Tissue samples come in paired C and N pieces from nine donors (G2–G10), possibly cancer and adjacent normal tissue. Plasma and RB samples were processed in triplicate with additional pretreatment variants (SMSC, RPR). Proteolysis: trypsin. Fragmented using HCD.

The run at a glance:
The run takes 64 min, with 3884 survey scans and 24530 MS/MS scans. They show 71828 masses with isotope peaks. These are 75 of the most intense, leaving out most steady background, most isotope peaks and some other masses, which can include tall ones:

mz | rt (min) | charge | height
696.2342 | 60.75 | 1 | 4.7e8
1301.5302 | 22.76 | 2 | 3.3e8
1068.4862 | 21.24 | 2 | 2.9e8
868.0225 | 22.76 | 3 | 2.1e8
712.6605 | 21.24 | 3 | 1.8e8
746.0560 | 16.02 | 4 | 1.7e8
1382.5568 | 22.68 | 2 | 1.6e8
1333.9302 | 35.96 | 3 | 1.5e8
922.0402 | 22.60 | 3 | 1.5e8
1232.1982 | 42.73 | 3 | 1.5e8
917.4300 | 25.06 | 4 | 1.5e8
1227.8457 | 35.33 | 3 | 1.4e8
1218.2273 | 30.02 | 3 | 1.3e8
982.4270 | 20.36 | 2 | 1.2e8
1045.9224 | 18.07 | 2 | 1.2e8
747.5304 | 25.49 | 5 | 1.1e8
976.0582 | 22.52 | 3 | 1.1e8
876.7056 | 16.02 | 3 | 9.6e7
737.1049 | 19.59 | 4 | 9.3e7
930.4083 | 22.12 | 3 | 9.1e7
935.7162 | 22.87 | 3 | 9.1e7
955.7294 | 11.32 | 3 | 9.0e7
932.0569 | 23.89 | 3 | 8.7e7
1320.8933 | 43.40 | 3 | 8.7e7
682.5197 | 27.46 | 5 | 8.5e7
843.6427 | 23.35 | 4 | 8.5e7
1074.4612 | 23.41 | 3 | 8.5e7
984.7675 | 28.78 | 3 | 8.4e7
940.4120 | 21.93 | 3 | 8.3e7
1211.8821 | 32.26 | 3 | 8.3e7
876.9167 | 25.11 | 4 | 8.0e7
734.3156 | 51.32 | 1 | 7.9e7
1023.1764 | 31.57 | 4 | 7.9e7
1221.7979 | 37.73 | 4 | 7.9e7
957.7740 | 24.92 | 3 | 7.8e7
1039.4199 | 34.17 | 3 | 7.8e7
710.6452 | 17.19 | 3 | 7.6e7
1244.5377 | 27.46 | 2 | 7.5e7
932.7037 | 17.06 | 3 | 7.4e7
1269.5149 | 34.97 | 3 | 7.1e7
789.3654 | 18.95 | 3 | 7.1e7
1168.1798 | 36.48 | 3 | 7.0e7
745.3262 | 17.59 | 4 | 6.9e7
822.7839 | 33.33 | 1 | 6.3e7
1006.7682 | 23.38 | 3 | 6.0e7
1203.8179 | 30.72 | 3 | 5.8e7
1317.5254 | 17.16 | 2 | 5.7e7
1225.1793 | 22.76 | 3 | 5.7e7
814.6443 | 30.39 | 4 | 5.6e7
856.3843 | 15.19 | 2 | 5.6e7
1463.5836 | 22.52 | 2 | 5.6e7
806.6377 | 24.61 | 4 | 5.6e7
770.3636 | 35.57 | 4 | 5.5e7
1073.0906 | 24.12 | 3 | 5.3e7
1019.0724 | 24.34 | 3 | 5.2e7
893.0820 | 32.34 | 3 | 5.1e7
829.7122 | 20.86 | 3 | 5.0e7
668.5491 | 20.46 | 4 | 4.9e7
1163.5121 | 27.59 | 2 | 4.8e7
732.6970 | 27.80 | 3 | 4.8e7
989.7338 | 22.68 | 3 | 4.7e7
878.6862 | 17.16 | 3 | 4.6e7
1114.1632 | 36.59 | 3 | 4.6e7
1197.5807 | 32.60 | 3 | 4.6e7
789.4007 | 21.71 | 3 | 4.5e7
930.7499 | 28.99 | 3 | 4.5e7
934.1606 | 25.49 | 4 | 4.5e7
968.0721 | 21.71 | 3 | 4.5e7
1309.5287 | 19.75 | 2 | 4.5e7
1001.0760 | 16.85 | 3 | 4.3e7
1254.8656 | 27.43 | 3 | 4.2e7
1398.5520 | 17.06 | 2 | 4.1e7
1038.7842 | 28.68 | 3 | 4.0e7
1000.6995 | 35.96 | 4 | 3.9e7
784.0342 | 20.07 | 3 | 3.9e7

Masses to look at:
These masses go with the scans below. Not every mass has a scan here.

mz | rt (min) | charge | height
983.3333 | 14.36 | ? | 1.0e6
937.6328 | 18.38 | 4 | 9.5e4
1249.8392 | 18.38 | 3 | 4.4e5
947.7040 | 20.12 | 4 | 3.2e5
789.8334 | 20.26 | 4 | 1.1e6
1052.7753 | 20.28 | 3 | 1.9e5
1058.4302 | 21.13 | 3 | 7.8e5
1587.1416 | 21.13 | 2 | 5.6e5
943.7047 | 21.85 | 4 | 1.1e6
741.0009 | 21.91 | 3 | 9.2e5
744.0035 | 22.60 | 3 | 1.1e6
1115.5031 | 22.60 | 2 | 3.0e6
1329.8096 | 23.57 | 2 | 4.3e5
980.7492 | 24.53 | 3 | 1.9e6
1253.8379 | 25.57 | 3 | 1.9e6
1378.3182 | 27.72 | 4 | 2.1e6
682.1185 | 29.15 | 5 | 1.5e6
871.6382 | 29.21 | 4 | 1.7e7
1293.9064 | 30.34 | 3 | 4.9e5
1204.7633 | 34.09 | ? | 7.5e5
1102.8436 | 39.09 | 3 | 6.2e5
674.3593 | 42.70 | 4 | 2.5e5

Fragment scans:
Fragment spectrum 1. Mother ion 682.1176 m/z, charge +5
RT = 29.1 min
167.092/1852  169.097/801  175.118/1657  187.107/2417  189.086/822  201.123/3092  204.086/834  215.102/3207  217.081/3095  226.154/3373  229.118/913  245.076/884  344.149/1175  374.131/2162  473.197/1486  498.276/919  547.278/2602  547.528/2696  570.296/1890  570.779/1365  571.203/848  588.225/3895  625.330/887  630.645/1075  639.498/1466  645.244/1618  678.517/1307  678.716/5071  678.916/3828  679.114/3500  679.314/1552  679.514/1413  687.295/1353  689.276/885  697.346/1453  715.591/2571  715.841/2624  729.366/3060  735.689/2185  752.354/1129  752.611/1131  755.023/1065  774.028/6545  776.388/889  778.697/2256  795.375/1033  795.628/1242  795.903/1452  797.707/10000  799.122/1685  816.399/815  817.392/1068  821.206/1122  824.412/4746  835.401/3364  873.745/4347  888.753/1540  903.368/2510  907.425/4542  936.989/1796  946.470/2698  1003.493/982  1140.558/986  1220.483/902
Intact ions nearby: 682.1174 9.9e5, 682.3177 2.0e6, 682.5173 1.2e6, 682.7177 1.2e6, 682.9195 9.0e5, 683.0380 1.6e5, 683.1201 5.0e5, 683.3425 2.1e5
Annotation: 175.118 = y1 | 570.296 = y5 | 630.645 = y17^3 | 697.346 = y19^3 | 245.076 = b2 | 1220.483 = b10 | 217.081 = a2 | 678.517 = precursor-H2O^5 | 678.716 = precursor-NH3^5 | 678.916 = precursor-NH3^5 13C | 679.114 = precursor-NH3^5 13C2 | 679.314 = precursor-NH3^5 13C3
Hits: {"DEYVHDFEGQPSLSTEGHSIQ[+0.9840]TIQHPPSNR": "long shot", "DEYVHDFEGQPSLSTEGHSIQTIQHPPSNR as its M+1 isotope": "long shot"}
A deamidated peptide is hard to tell from a heavier isotope of the unmodified one.

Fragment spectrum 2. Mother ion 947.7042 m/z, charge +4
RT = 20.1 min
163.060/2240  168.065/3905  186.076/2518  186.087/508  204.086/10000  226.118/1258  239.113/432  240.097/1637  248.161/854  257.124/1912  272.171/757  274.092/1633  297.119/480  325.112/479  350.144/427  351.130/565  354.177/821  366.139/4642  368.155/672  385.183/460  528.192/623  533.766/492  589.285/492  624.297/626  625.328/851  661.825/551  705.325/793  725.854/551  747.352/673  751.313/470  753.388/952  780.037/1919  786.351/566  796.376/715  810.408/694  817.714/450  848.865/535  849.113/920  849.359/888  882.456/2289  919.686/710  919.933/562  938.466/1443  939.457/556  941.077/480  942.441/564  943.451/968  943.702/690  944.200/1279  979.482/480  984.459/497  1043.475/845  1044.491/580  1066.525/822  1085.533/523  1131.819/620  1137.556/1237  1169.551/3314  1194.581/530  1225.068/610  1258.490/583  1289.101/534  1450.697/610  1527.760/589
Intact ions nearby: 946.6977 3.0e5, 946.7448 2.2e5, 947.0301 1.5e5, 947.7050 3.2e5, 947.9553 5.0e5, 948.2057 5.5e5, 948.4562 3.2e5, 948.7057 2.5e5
Annotation: 248.161 = y2 | 1043.475 = y9 | 796.376 = y14^2 | 1169.551 = y20^2 | 780.037 = y20^3 | 625.328 = b6 | 753.388 = b7 | 810.408 = b8 | 938.466 = b9 | 1066.525 = b10 | 1194.581 = b11 | 1450.697 = b13 | 979.482 = y9-CH4SO | 1527.760 = y14-CH4SO | 919.933 = y16-H2O^2 | 984.459 = y17-NH3^2 | 1137.556 = y20-CH4SO^2 | 1225.068 = y21-NH3^2 | 1289.101 = y22-NH3^2 | 943.451 = precursor-NH3^4 | 257.124 = int NAA | 354.177 = int QQP | 385.183 = int QQQ | 747.352 = int PQQQQH | 943.702 = precursor-NH3^4 13C
Hits: {"IPQGTQQGQQQQQPQQQQHPSQHVM[+15.9949]QYTNAATK": "very likely"}

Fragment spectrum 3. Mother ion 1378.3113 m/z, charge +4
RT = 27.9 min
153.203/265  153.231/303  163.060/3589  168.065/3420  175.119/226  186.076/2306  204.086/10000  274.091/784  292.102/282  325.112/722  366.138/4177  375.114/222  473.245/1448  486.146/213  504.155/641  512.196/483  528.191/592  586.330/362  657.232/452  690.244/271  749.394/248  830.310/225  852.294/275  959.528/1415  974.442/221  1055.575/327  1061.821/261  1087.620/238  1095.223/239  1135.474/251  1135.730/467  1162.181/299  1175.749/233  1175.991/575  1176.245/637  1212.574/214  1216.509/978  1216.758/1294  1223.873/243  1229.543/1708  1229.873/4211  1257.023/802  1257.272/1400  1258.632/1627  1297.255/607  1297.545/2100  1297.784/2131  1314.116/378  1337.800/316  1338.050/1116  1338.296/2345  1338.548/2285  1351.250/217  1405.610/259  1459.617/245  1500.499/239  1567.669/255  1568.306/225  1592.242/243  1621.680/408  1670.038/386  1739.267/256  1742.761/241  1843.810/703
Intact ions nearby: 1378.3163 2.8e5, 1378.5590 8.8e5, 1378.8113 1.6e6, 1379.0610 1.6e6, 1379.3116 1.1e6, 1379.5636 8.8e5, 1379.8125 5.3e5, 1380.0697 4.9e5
Annotation: 175.119 = y1 | 473.245 = y4 | 586.330 = y5 | 749.394 = y6 | 959.528 = y8 | 1087.620 = y9 | 375.114 = b4 | 504.155 = b5 | 830.310 = b9 | 486.146 = b5-H2O | 168.065 = oxonium HexNAc-2H2O | 186.076 = oxonium HexNAc-H2O | 204.086 = oxonium HexNAc | 366.138 = oxonium HexHexNAc | 528.191 = oxonium Hex2HexNAc | 1229.543 = Y1^3 | 1351.250 = Y3^3 | 1843.810 = Y1^2 | 1229.873 = Y1^3 13C
Hits: {"DGSDEPGTAAC[+57.0215]PNGSFHC[+57.0215]TNTGYKPLYIPSNR, glycosylated (about 2027 Da of glycan, composition uncertain)": "very likely"}

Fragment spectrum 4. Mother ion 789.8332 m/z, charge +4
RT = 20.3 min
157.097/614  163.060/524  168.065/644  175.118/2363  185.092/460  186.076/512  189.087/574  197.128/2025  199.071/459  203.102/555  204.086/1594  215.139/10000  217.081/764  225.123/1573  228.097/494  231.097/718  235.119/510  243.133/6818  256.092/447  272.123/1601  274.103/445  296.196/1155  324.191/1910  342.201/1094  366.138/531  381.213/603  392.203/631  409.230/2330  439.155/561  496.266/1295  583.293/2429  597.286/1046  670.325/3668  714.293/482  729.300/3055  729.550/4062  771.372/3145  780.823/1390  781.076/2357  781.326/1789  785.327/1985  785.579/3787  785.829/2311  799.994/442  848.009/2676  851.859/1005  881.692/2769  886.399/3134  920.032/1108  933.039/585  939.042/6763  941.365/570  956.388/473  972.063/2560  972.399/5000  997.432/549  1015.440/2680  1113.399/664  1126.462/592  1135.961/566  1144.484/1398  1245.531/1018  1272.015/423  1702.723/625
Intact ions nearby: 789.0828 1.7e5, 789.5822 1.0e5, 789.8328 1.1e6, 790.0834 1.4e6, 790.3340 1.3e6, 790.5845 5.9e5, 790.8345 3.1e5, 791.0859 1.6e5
Annotation: 175.118 = y1 | 409.230 = y3 | 496.266 = y4 | 583.293 = y5 | 670.325 = y6 | 771.372 = y7 | 886.399 = y8 | 1015.440 = y9 | 1144.484 = y10 | 1245.531 = y11 | 1702.723 = y16 | 851.859 = y16^2 | 714.293 = y20^3 | 799.994 = y22^3 | 848.009 = y24^3 | 881.692 = y25^3 | 920.032 = y26^3 | 939.042 = y27^3 | 972.063 = y28^3 | 729.300 = y28^4 | 243.133 = b2 | 342.201 = b3 | 956.388 = b19^2 | 1135.961 = b22^2 | 392.203 = y3-NH3 | 997.432 = y9-H2O | 225.123 = b2-H2O | 324.191 = b3-H2O | 381.213 = b4-H2O | 597.286 = b6-H2O | 215.139 = a2 | 785.327 = precursor-H2O^4 | 785.579 = precursor-NH3^4 | 157.097 = int VG | 185.092 = int PS | 189.087 = int TS | 199.071 = int DT-H2O | 203.102 = int ET-CO | 217.081 = int DT | 231.097 = int ET | 235.119 = int PH | 256.092 = int GDT-H2O | 272.123 = int VGD | 274.103 = int GDT | 439.155 = int EGDH | 729.550 = y28^4 13C | 785.829 = precursor-NH3^4 13C | 972.399 = y28^3 13C
Hits: {"ELVGDTGSQEGDHEPSGSETEEDTSSSPHR": "near certain"}

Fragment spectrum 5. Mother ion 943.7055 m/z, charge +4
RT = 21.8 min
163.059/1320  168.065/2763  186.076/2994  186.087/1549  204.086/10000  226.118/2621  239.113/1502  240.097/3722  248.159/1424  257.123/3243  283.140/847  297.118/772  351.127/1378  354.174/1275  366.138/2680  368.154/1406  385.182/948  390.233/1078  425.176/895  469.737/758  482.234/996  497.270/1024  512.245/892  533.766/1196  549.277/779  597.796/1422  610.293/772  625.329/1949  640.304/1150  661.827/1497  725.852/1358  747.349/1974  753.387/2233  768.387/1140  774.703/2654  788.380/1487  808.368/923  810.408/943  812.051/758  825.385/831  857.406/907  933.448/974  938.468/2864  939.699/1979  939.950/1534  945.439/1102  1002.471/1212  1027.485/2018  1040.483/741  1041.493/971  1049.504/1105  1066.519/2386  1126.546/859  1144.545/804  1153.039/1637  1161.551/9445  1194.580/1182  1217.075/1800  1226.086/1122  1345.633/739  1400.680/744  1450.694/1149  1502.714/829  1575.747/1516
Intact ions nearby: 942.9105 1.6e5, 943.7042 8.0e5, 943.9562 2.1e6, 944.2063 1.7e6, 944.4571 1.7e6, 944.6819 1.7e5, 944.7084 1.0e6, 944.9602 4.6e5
Relative to scan 2, this peptide measures about 15.99 Da lighter. The peaks in common include scan 2's b6, b7, b8, b9, b10, b11, b13 and y2. Moved by the same mass, divided by the ion's charge: that scan's y9 to 1027.485, y14^2 to 788.380, y20^2 to 1161.551, y20^3 to 774.703.
Annotation: 248.159 = y2 | 390.233 = y4 | 768.387 = y7 | 1027.485 = y9 | 1126.546 = y10 | 1575.747 = y14 | 788.380 = y14^2 | 1161.551 = y20^2 | 774.703 = y20^3 | 945.439 = y24^3 | 497.270 = b5 | 625.329 = b6 | 753.387 = b7 | 810.408 = b8 | 938.468 = b9 | 1066.519 = b10 | 1194.580 = b11 | 1450.694 = b13 | 1502.714 = b26^2 | 1040.483 = y18-NH3^2 | 1153.039 = y20-NH3^2 | 1217.075 = y21-NH3^2 | 1049.504 = b10-NH3 | 257.123 = int NAA | 283.140 = int PQG | 354.174 = int QQP | 385.182 = int QQQ | 482.234 = int QQQP | 512.245 = int PQGTQ | 549.277 = int PSQHV | 610.293 = int PQQQQ | 640.304 = int PQGTQQ | 747.349 = int PQQQQH
Hits: {"IPQGTQQGQQQQQPQQQQHPSQHVMQYTNAATK": "likely", "PIQGTQQGQQQQQPQQQQHPSQHVMQYTNAATK": "long shot"}
Two adjacent residues could be the other way round.

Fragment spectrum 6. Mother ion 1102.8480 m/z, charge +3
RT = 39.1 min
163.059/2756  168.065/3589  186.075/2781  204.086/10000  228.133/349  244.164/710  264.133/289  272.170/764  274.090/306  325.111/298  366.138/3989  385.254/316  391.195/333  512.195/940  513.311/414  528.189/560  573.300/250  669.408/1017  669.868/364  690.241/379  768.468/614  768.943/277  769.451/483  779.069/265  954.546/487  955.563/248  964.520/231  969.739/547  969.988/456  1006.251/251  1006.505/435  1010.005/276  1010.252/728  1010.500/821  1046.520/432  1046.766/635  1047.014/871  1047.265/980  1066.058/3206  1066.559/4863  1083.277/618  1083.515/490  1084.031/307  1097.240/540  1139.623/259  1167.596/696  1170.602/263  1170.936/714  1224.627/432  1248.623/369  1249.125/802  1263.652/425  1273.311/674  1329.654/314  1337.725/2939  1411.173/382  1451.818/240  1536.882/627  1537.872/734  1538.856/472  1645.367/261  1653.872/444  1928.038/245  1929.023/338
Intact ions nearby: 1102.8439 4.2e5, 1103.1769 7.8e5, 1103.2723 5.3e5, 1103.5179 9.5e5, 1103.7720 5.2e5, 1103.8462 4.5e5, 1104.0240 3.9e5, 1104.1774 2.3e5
Annotation: 272.170 = y2 | 385.254 = y3 | 513.311 = y4 | 768.468 = y7 | 954.546 = y8 | 1139.623 = y10 | 1337.725 = y12 | 228.133 = b2 | 391.195 = b3 | 573.300 = b5-H2O | 168.065 = oxonium HexNAc-2H2O | 186.075 = oxonium HexNAc-H2O | 204.086 = oxonium HexNAc | 366.138 = oxonium HexHexNAc | 528.189 = oxonium Hex2HexNAc | 964.520 = Y0^2 | 1066.058 = Y1^2 | 1167.596 = Y2^2 | 1248.623 = Y3^2 | 1329.654 = Y4^2 | 1928.038 = Y0 | 1066.559 = Y1^2 13C | 1249.125 = Y3^2 13C
Hits: {"LNYSLPTGQWVGVQLPR plus an N-glycan near 1378 Da; its composition is open": "very likely"}

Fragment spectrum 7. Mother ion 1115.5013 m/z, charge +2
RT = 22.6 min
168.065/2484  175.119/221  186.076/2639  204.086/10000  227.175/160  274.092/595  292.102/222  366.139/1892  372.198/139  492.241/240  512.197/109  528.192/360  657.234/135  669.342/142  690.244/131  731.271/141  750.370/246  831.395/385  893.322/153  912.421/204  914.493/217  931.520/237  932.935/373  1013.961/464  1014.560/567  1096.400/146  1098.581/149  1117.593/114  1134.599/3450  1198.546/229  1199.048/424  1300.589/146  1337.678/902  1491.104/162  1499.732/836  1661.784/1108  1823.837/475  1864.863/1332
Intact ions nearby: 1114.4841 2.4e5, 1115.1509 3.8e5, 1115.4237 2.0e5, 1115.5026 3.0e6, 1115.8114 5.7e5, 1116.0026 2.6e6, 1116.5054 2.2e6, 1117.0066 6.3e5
Annotation: 175.119 = y1 | 227.175 = b2 | 168.065 = oxonium HexNAc-2H2O | 186.076 = oxonium HexNAc-H2O | 204.086 = oxonium HexNAc | 366.139 = oxonium HexHexNAc | 528.192 = oxonium Hex2HexNAc | 669.342 = Y2^2 | 750.370 = Y3^2 | 831.395 = Y4^2 | 912.421 = Y5^2 | 931.520 = Y0 | 1134.599 = Y1 | 1337.678 = Y2 | 1499.732 = Y3 | 1661.784 = Y4 | 1823.837 = Y5
Hits: {"LLLSTDNR carrying about 1298 Da of N-glycan of unsettled composition": "very likely"}

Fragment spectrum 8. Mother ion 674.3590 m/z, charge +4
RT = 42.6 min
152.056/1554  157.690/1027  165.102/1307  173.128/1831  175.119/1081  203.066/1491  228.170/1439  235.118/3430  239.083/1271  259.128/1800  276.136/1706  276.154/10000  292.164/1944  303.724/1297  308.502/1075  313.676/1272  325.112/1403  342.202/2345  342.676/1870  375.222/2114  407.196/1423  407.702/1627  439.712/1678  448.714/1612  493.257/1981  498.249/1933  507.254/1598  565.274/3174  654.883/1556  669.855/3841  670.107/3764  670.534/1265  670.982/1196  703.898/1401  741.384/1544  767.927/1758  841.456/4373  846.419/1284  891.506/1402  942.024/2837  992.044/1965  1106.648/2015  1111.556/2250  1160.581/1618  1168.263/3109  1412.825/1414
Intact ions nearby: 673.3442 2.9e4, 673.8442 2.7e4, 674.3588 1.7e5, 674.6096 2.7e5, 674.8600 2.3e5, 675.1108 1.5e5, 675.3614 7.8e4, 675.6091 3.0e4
Annotation: 276.154 = y2 | 375.222 = y3 | 1106.648 = y9 | 703.898 = y12^2 | 767.927 = y13^2 | 841.456 = y14^2 | 992.044 = y17^2 | 203.066 = b2 | 565.274 = b5 | 407.196 = b7^2 | 507.254 = b9^2 | 1160.581 = b10 | 259.128 = y2-NH3 | 448.714 = b8-H2O^2 | 498.249 = b9-H2O^2 | 669.855 = precursor-H2O^4 | 670.107 = precursor-NH3^4 | 228.170 = int KV | 235.118 = int PH | 276.136 = int FQ | 292.164 = int YK | 342.202 = int VLE
Hits: {"DSKPHFTTVFQNSVYKVLEVVKE": "very likely"}

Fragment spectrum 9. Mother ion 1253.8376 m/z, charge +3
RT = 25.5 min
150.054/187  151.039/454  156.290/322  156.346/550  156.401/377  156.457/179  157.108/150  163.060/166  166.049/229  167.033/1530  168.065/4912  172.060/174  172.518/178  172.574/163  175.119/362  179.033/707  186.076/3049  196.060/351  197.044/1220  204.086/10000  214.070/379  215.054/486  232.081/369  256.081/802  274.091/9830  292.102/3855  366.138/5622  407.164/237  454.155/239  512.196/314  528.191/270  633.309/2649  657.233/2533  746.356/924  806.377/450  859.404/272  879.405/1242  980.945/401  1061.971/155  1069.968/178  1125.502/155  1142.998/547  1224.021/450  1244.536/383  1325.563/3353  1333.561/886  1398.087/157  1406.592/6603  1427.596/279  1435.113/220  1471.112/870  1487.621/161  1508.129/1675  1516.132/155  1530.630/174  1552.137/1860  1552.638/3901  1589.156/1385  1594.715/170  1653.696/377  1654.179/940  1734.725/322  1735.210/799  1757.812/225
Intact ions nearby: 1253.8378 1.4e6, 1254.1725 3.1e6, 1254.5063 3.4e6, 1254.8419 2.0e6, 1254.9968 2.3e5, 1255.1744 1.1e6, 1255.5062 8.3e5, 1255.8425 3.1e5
Annotation: none made
Hits: no confident match

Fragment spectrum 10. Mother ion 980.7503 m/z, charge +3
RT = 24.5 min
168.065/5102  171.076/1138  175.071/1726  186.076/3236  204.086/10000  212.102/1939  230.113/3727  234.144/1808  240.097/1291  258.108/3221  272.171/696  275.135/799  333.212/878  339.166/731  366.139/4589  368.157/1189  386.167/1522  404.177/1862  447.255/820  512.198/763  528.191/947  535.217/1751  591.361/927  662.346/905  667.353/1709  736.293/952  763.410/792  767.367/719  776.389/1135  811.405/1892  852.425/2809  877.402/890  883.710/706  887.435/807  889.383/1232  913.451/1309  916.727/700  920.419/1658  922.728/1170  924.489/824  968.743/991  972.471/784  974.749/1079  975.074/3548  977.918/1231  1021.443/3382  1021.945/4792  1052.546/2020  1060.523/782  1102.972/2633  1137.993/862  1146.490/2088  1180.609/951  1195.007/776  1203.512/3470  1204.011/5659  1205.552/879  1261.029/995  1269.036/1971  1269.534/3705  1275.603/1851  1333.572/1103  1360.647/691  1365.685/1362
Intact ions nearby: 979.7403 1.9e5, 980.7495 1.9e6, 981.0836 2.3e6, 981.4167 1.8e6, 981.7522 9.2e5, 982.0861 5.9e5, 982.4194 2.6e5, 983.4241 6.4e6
Annotation: 234.144 = y2 | 333.212 = y3 | 447.255 = y4 | 662.346 = y6 | 776.389 = y7 | 913.451 = y8 | 1060.523 = y9 | 1275.603 = y12 | 920.419 = y17^2 | 977.918 = y18^2 | 1021.443 = y19^2 | 1102.972 = y20^2 | 1146.490 = y21^2 | 1203.512 = y22^2 | 1269.036 = y23^2 | 922.728 = y25^3 | 175.071 = b2 | 404.177 = b4 | 535.217 = b5 | 736.293 = b7 | 1195.007 = y22-NH3^2 | 258.108 = b3-H2O | 386.167 = b4-H2O | 974.749 = precursor-H2O^3 | 975.074 = precursor-NH3^3 | 1021.945 = y19^2 13C | 1204.011 = y22^2 13C | 1269.534 = y23^2 13C
Hits: {"SSTQMNSYSDSGYQEAGSFHNSQNVSK": "near certain"}

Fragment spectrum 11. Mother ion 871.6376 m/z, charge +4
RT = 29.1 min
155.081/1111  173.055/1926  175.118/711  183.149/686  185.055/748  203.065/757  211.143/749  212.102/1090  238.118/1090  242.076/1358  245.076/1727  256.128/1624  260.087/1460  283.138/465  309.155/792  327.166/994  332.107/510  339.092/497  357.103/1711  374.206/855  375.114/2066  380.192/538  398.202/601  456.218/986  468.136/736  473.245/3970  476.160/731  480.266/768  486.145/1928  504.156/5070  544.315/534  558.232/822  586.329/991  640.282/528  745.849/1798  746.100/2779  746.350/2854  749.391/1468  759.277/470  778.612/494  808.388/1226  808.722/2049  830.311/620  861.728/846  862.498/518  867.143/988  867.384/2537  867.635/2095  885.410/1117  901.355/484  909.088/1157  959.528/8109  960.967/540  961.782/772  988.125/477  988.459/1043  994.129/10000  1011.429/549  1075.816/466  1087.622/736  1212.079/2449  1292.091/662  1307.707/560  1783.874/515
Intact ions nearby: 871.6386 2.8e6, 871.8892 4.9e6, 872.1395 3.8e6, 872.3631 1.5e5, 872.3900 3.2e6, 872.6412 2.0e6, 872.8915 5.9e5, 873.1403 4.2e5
Annotation: 175.118 = y1 | 473.245 = y4 | 586.329 = y5 | 749.391 = y6 | 959.528 = y8 | 480.266 = y8^2 | 1087.622 = y9 | 544.315 = y9^2 | 1307.707 = y11 | 1783.874 = y15 | 960.967 = y16^2 | 1212.079 = y21^2 | 808.388 = y21^3 | 1292.091 = y22^2 | 861.728 = y22^3 | 885.410 = y23^3 | 909.088 = y24^3 | 961.782 = y26^3 | 994.129 = y27^3 | 173.055 = b2 | 260.087 = b3 | 375.114 = b4 | 504.156 = b5 | 759.277 = b8 | 830.311 = b9 | 901.355 = b10 | 456.218 = y4-NH3 | 242.076 = b3-H2O | 357.103 = b4-H2O | 486.145 = b5-H2O | 476.160 = a5 | 867.384 = precursor-NH3^4 | 155.081 = int PG | 183.149 = int PL-CO | 185.055 = int SD-H2O | 203.065 = int SD | 211.143 = int PL | 212.102 = int PN | 238.118 = int PGT-H2O | 245.076 = int DE | 256.128 = int PGT | 327.166 = int PGTA | 332.107 = int SDE | 374.206 = int PLY | 398.202 = int PGTAA | 558.232 = int PGTAAC[+57.0215] | 640.282 = int PNGSFH | 808.722 = y21^3 13C | 867.635 = precursor-NH3^4 13C
Hits: {"DGSDEPGTAAC[+57.0215]PNGSFHC[+57.0215]TNTGYKPLYIPSNR": "near certain"}

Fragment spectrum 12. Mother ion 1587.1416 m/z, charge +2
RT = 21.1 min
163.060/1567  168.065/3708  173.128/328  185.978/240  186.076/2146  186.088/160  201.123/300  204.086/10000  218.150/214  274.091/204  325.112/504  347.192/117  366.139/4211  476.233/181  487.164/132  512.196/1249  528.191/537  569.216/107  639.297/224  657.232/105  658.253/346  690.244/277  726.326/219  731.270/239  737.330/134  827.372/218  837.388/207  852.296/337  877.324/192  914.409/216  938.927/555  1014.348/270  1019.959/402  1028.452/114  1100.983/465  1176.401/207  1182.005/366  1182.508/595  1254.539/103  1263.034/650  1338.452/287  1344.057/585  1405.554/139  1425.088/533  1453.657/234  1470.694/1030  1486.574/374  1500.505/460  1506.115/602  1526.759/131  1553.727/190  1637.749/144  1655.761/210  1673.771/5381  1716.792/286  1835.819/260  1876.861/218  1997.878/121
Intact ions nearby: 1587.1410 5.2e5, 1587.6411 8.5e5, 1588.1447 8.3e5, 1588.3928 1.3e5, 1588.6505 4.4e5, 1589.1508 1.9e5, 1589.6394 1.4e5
Annotation: 218.150 = y2 | 347.192 = y3 | 476.233 = y4 | 639.297 = y5 | 726.326 = y6 | 827.372 = y7 | 914.409 = y8 | 1028.452 = y9 | 201.123 = b2 | 173.128 = a2 | 168.065 = oxonium HexNAc-2H2O | 186.076 = oxonium HexNAc-H2O | 204.086 = oxonium HexNAc | 366.139 = oxonium HexHexNAc | 528.191 = oxonium Hex2HexNAc | 837.388 = Y1^2 | 938.927 = Y2^2 | 1019.959 = Y3^2 | 1100.983 = Y4^2 | 1182.005 = Y5^2 | 1470.694 = Y0 | 1673.771 = Y1 | 1876.861 = Y2 | 1182.508 = Y5^2 13C
Hits: {"TVLENSTSYEEAK, glycosylated (about 1703 Da of glycan, composition uncertain)": "very likely"}

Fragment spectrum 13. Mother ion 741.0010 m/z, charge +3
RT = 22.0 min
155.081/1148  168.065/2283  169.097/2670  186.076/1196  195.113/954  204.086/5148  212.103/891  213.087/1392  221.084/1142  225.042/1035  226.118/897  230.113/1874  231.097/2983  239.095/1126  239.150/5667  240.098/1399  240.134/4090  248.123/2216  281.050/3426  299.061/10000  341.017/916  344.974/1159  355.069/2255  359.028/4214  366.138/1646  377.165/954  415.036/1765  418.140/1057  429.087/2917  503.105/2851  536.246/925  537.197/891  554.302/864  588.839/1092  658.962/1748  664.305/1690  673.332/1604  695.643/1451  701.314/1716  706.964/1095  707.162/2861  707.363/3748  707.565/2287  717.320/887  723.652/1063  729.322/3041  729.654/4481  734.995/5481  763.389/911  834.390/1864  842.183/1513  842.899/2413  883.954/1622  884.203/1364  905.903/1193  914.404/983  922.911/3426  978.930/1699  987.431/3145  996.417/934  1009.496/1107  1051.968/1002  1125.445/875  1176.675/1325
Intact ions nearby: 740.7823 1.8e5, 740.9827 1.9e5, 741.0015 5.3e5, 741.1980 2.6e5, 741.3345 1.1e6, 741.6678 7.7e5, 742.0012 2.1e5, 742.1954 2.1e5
Annotation: 248.123 = y2 | 377.165 = y3 | 537.197 = y4 | 842.899 = b16^2 | 922.911 = b17^2 | 987.431 = b18^2 | 230.113 = y2-H2O | 231.097 = y2-NH3 | 239.150 = b2-H2O | 240.134 = b2-NH3 | 169.097 = b3-NH3^2 | 834.390 = b16-NH3^2 | 914.404 = b17-NH3^2 | 978.930 = b18-NH3^2 | 734.995 = precursor-H2O^3 | 418.140 = int C[+57.0215]EQ
Hits: {"QKPATETSMNTASHSLC[+57.0215]EQT": "toss-up"}

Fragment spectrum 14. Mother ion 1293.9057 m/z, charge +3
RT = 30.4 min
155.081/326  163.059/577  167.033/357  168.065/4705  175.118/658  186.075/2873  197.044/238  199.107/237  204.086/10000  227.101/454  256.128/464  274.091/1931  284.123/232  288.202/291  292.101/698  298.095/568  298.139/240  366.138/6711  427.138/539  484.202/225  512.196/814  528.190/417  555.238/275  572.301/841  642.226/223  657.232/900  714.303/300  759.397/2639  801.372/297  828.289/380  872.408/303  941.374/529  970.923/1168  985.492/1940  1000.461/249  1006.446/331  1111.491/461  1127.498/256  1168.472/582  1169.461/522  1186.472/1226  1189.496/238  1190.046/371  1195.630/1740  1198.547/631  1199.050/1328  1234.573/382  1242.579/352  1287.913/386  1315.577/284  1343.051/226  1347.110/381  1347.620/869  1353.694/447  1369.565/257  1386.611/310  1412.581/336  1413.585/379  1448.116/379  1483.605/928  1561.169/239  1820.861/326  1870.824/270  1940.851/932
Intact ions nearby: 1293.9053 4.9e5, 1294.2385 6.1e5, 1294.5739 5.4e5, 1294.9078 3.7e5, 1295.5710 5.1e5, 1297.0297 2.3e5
Annotation: 175.118 = y1 | 288.202 = y2 | 759.397 = y7 | 985.492 = y9 | 1195.630 = y11 | 1353.694 = y13 | 1198.547 = y23^2 | 1347.110 = y26^2 | 298.095 = b2 | 427.138 = b3 | 642.226 = b5 | 828.289 = b7 | 941.374 = b8 | 1186.472 = b11 | 1412.581 = b13 | 1483.605 = b14 | 1190.046 = y23-NH3^2 | 1168.472 = b11-H2O | 256.128 = int SAP | 284.123 = int EGP | 298.139 = int APE | 1199.050 = y23^2 13C | 1347.620 = y26^2 13C | 1413.585 = b13 13C
Hits: {"C[+57.0215]HESQGELSSAPEAPGTQEGPTC[+57.0215]DGTPLPEPGTSELR as its M+1 isotope": "likely", "C[+57.0215]HESQGELSSAPEAPGTQ[+0.9840]EGPTC[+57.0215]DGTPLPEPGTSELR": "long shot"}
A deamidated peptide is hard to tell from a heavier isotope of the unmodified one.

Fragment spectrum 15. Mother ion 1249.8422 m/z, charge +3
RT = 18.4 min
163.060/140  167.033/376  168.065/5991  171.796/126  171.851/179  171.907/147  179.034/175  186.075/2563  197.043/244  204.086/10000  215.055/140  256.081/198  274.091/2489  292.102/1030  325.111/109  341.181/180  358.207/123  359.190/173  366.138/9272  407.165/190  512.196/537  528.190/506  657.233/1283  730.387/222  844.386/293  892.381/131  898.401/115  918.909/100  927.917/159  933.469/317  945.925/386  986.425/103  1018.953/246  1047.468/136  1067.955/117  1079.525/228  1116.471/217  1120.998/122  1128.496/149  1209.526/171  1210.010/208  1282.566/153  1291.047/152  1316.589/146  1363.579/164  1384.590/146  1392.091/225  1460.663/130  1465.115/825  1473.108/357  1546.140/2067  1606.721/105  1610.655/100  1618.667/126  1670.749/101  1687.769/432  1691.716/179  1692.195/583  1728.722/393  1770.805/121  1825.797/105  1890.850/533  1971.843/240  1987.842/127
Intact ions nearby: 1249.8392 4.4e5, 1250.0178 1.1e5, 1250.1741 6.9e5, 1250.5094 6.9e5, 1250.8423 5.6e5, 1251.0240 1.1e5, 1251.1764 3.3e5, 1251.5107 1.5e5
Annotation: 359.190 = y3 | 892.381 = y8 | 1116.471 = y10 | 1316.589 = y12 | 341.181 = y3-H2O | 168.065 = oxonium HexNAc-2H2O | 186.075 = oxonium HexNAc-H2O | 204.086 = oxonium HexNAc | 274.091 = oxonium NeuAc-H2O | 292.102 = oxonium NeuAc | 366.138 = oxonium HexHexNAc | 512.196 = oxonium HexHexNAcFuc | 528.190 = oxonium Hex2HexNAc | 657.233 = oxonium HexHexNAcNeuAc | 844.386 = Y0^2 | 945.925 = Y1^2 | 1018.953 = Y1+Fuc^2 | 1047.468 = Y2^2 | 1128.496 = Y3^2 | 1209.526 = Y4^2 | 1687.769 = Y0 | 1890.850 = Y1
Hits: {"NASVSISHNSC[+57.0215]TAPDK with an N-glycan of composition HexNAc4Hex5Fuc1NeuAc1 (+2059.735 Da); the site is not settled": "very likely"}

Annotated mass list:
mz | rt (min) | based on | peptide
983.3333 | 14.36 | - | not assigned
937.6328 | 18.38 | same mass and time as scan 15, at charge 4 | NASVSISHNSC[+57.0215]TAPDK, carrying an N-glycan of composition HexNAc4Hex5Fuc1NeuAc1 (+2059.735 Da) at an undetermined site
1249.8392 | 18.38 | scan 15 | NASVSISHNSC[+57.0215]TAPDK, carrying an N-glycan of composition HexNAc4Hex5Fuc1NeuAc1 (+2059.735 Da) at an undetermined site
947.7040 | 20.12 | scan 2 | IPQGTQQGQQQQQPQQQQHPSQHVM[+15.9949]QYTNAATK
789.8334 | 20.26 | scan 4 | ELVGDTGSQEGDHEPSGSETEEDTSSSPHR
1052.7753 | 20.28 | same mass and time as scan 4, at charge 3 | ELVGDTGSQEGDHEPSGSETEEDTSSSPHR
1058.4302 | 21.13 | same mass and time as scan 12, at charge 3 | TVLENSTSYEEAK with an N-glycan of about 1703 Da, composition not settled
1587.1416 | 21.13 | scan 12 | TVLENSTSYEEAK carrying about 1703 Da of N-glycan of unsettled composition
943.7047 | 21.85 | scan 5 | IPQGTQQGQQQQQPQQQQHPSQHVMQYTNAATK (uncertain)
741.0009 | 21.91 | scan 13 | QKPATETSMNTASHSLC[+57.0215]EQT (uncertain)
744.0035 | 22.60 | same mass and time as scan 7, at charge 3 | LLLSTDNR plus an N-glycan near 1298 Da; its composition is open
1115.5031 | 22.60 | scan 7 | LLLSTDNR, glycosylated (about 1298 Da of glycan, composition uncertain)
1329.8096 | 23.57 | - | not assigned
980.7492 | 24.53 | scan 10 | SSTQMNSYSDSGYQEAGSFHNSQNVSK
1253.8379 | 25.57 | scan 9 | not assigned
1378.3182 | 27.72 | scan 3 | DGSDEPGTAAC[+57.0215]PNGSFHC[+57.0215]TNTGYKPLYIPSNR, glycosylated (about 2027 Da of glycan, composition uncertain)
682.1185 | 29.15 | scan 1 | DEYVHDFEGQPSLSTEGHSIQ[+0.9840]TIQHPPSNR (only a guess)
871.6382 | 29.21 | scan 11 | DGSDEPGTAAC[+57.0215]PNGSFHC[+57.0215]TNTGYKPLYIPSNR
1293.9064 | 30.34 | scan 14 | C[+57.0215]HESQGELSSAPEAPGTQEGPTC[+57.0215]DGTPLPEPGTSELR as its M+1 isotope (uncertain)
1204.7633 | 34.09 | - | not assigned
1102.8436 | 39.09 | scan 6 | LNYSLPTGQWVGVQLPR with an N-glycan of about 1378 Da, composition not settled
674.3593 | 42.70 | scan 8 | DSKPHFTTVFQNSVYKVLEVVKE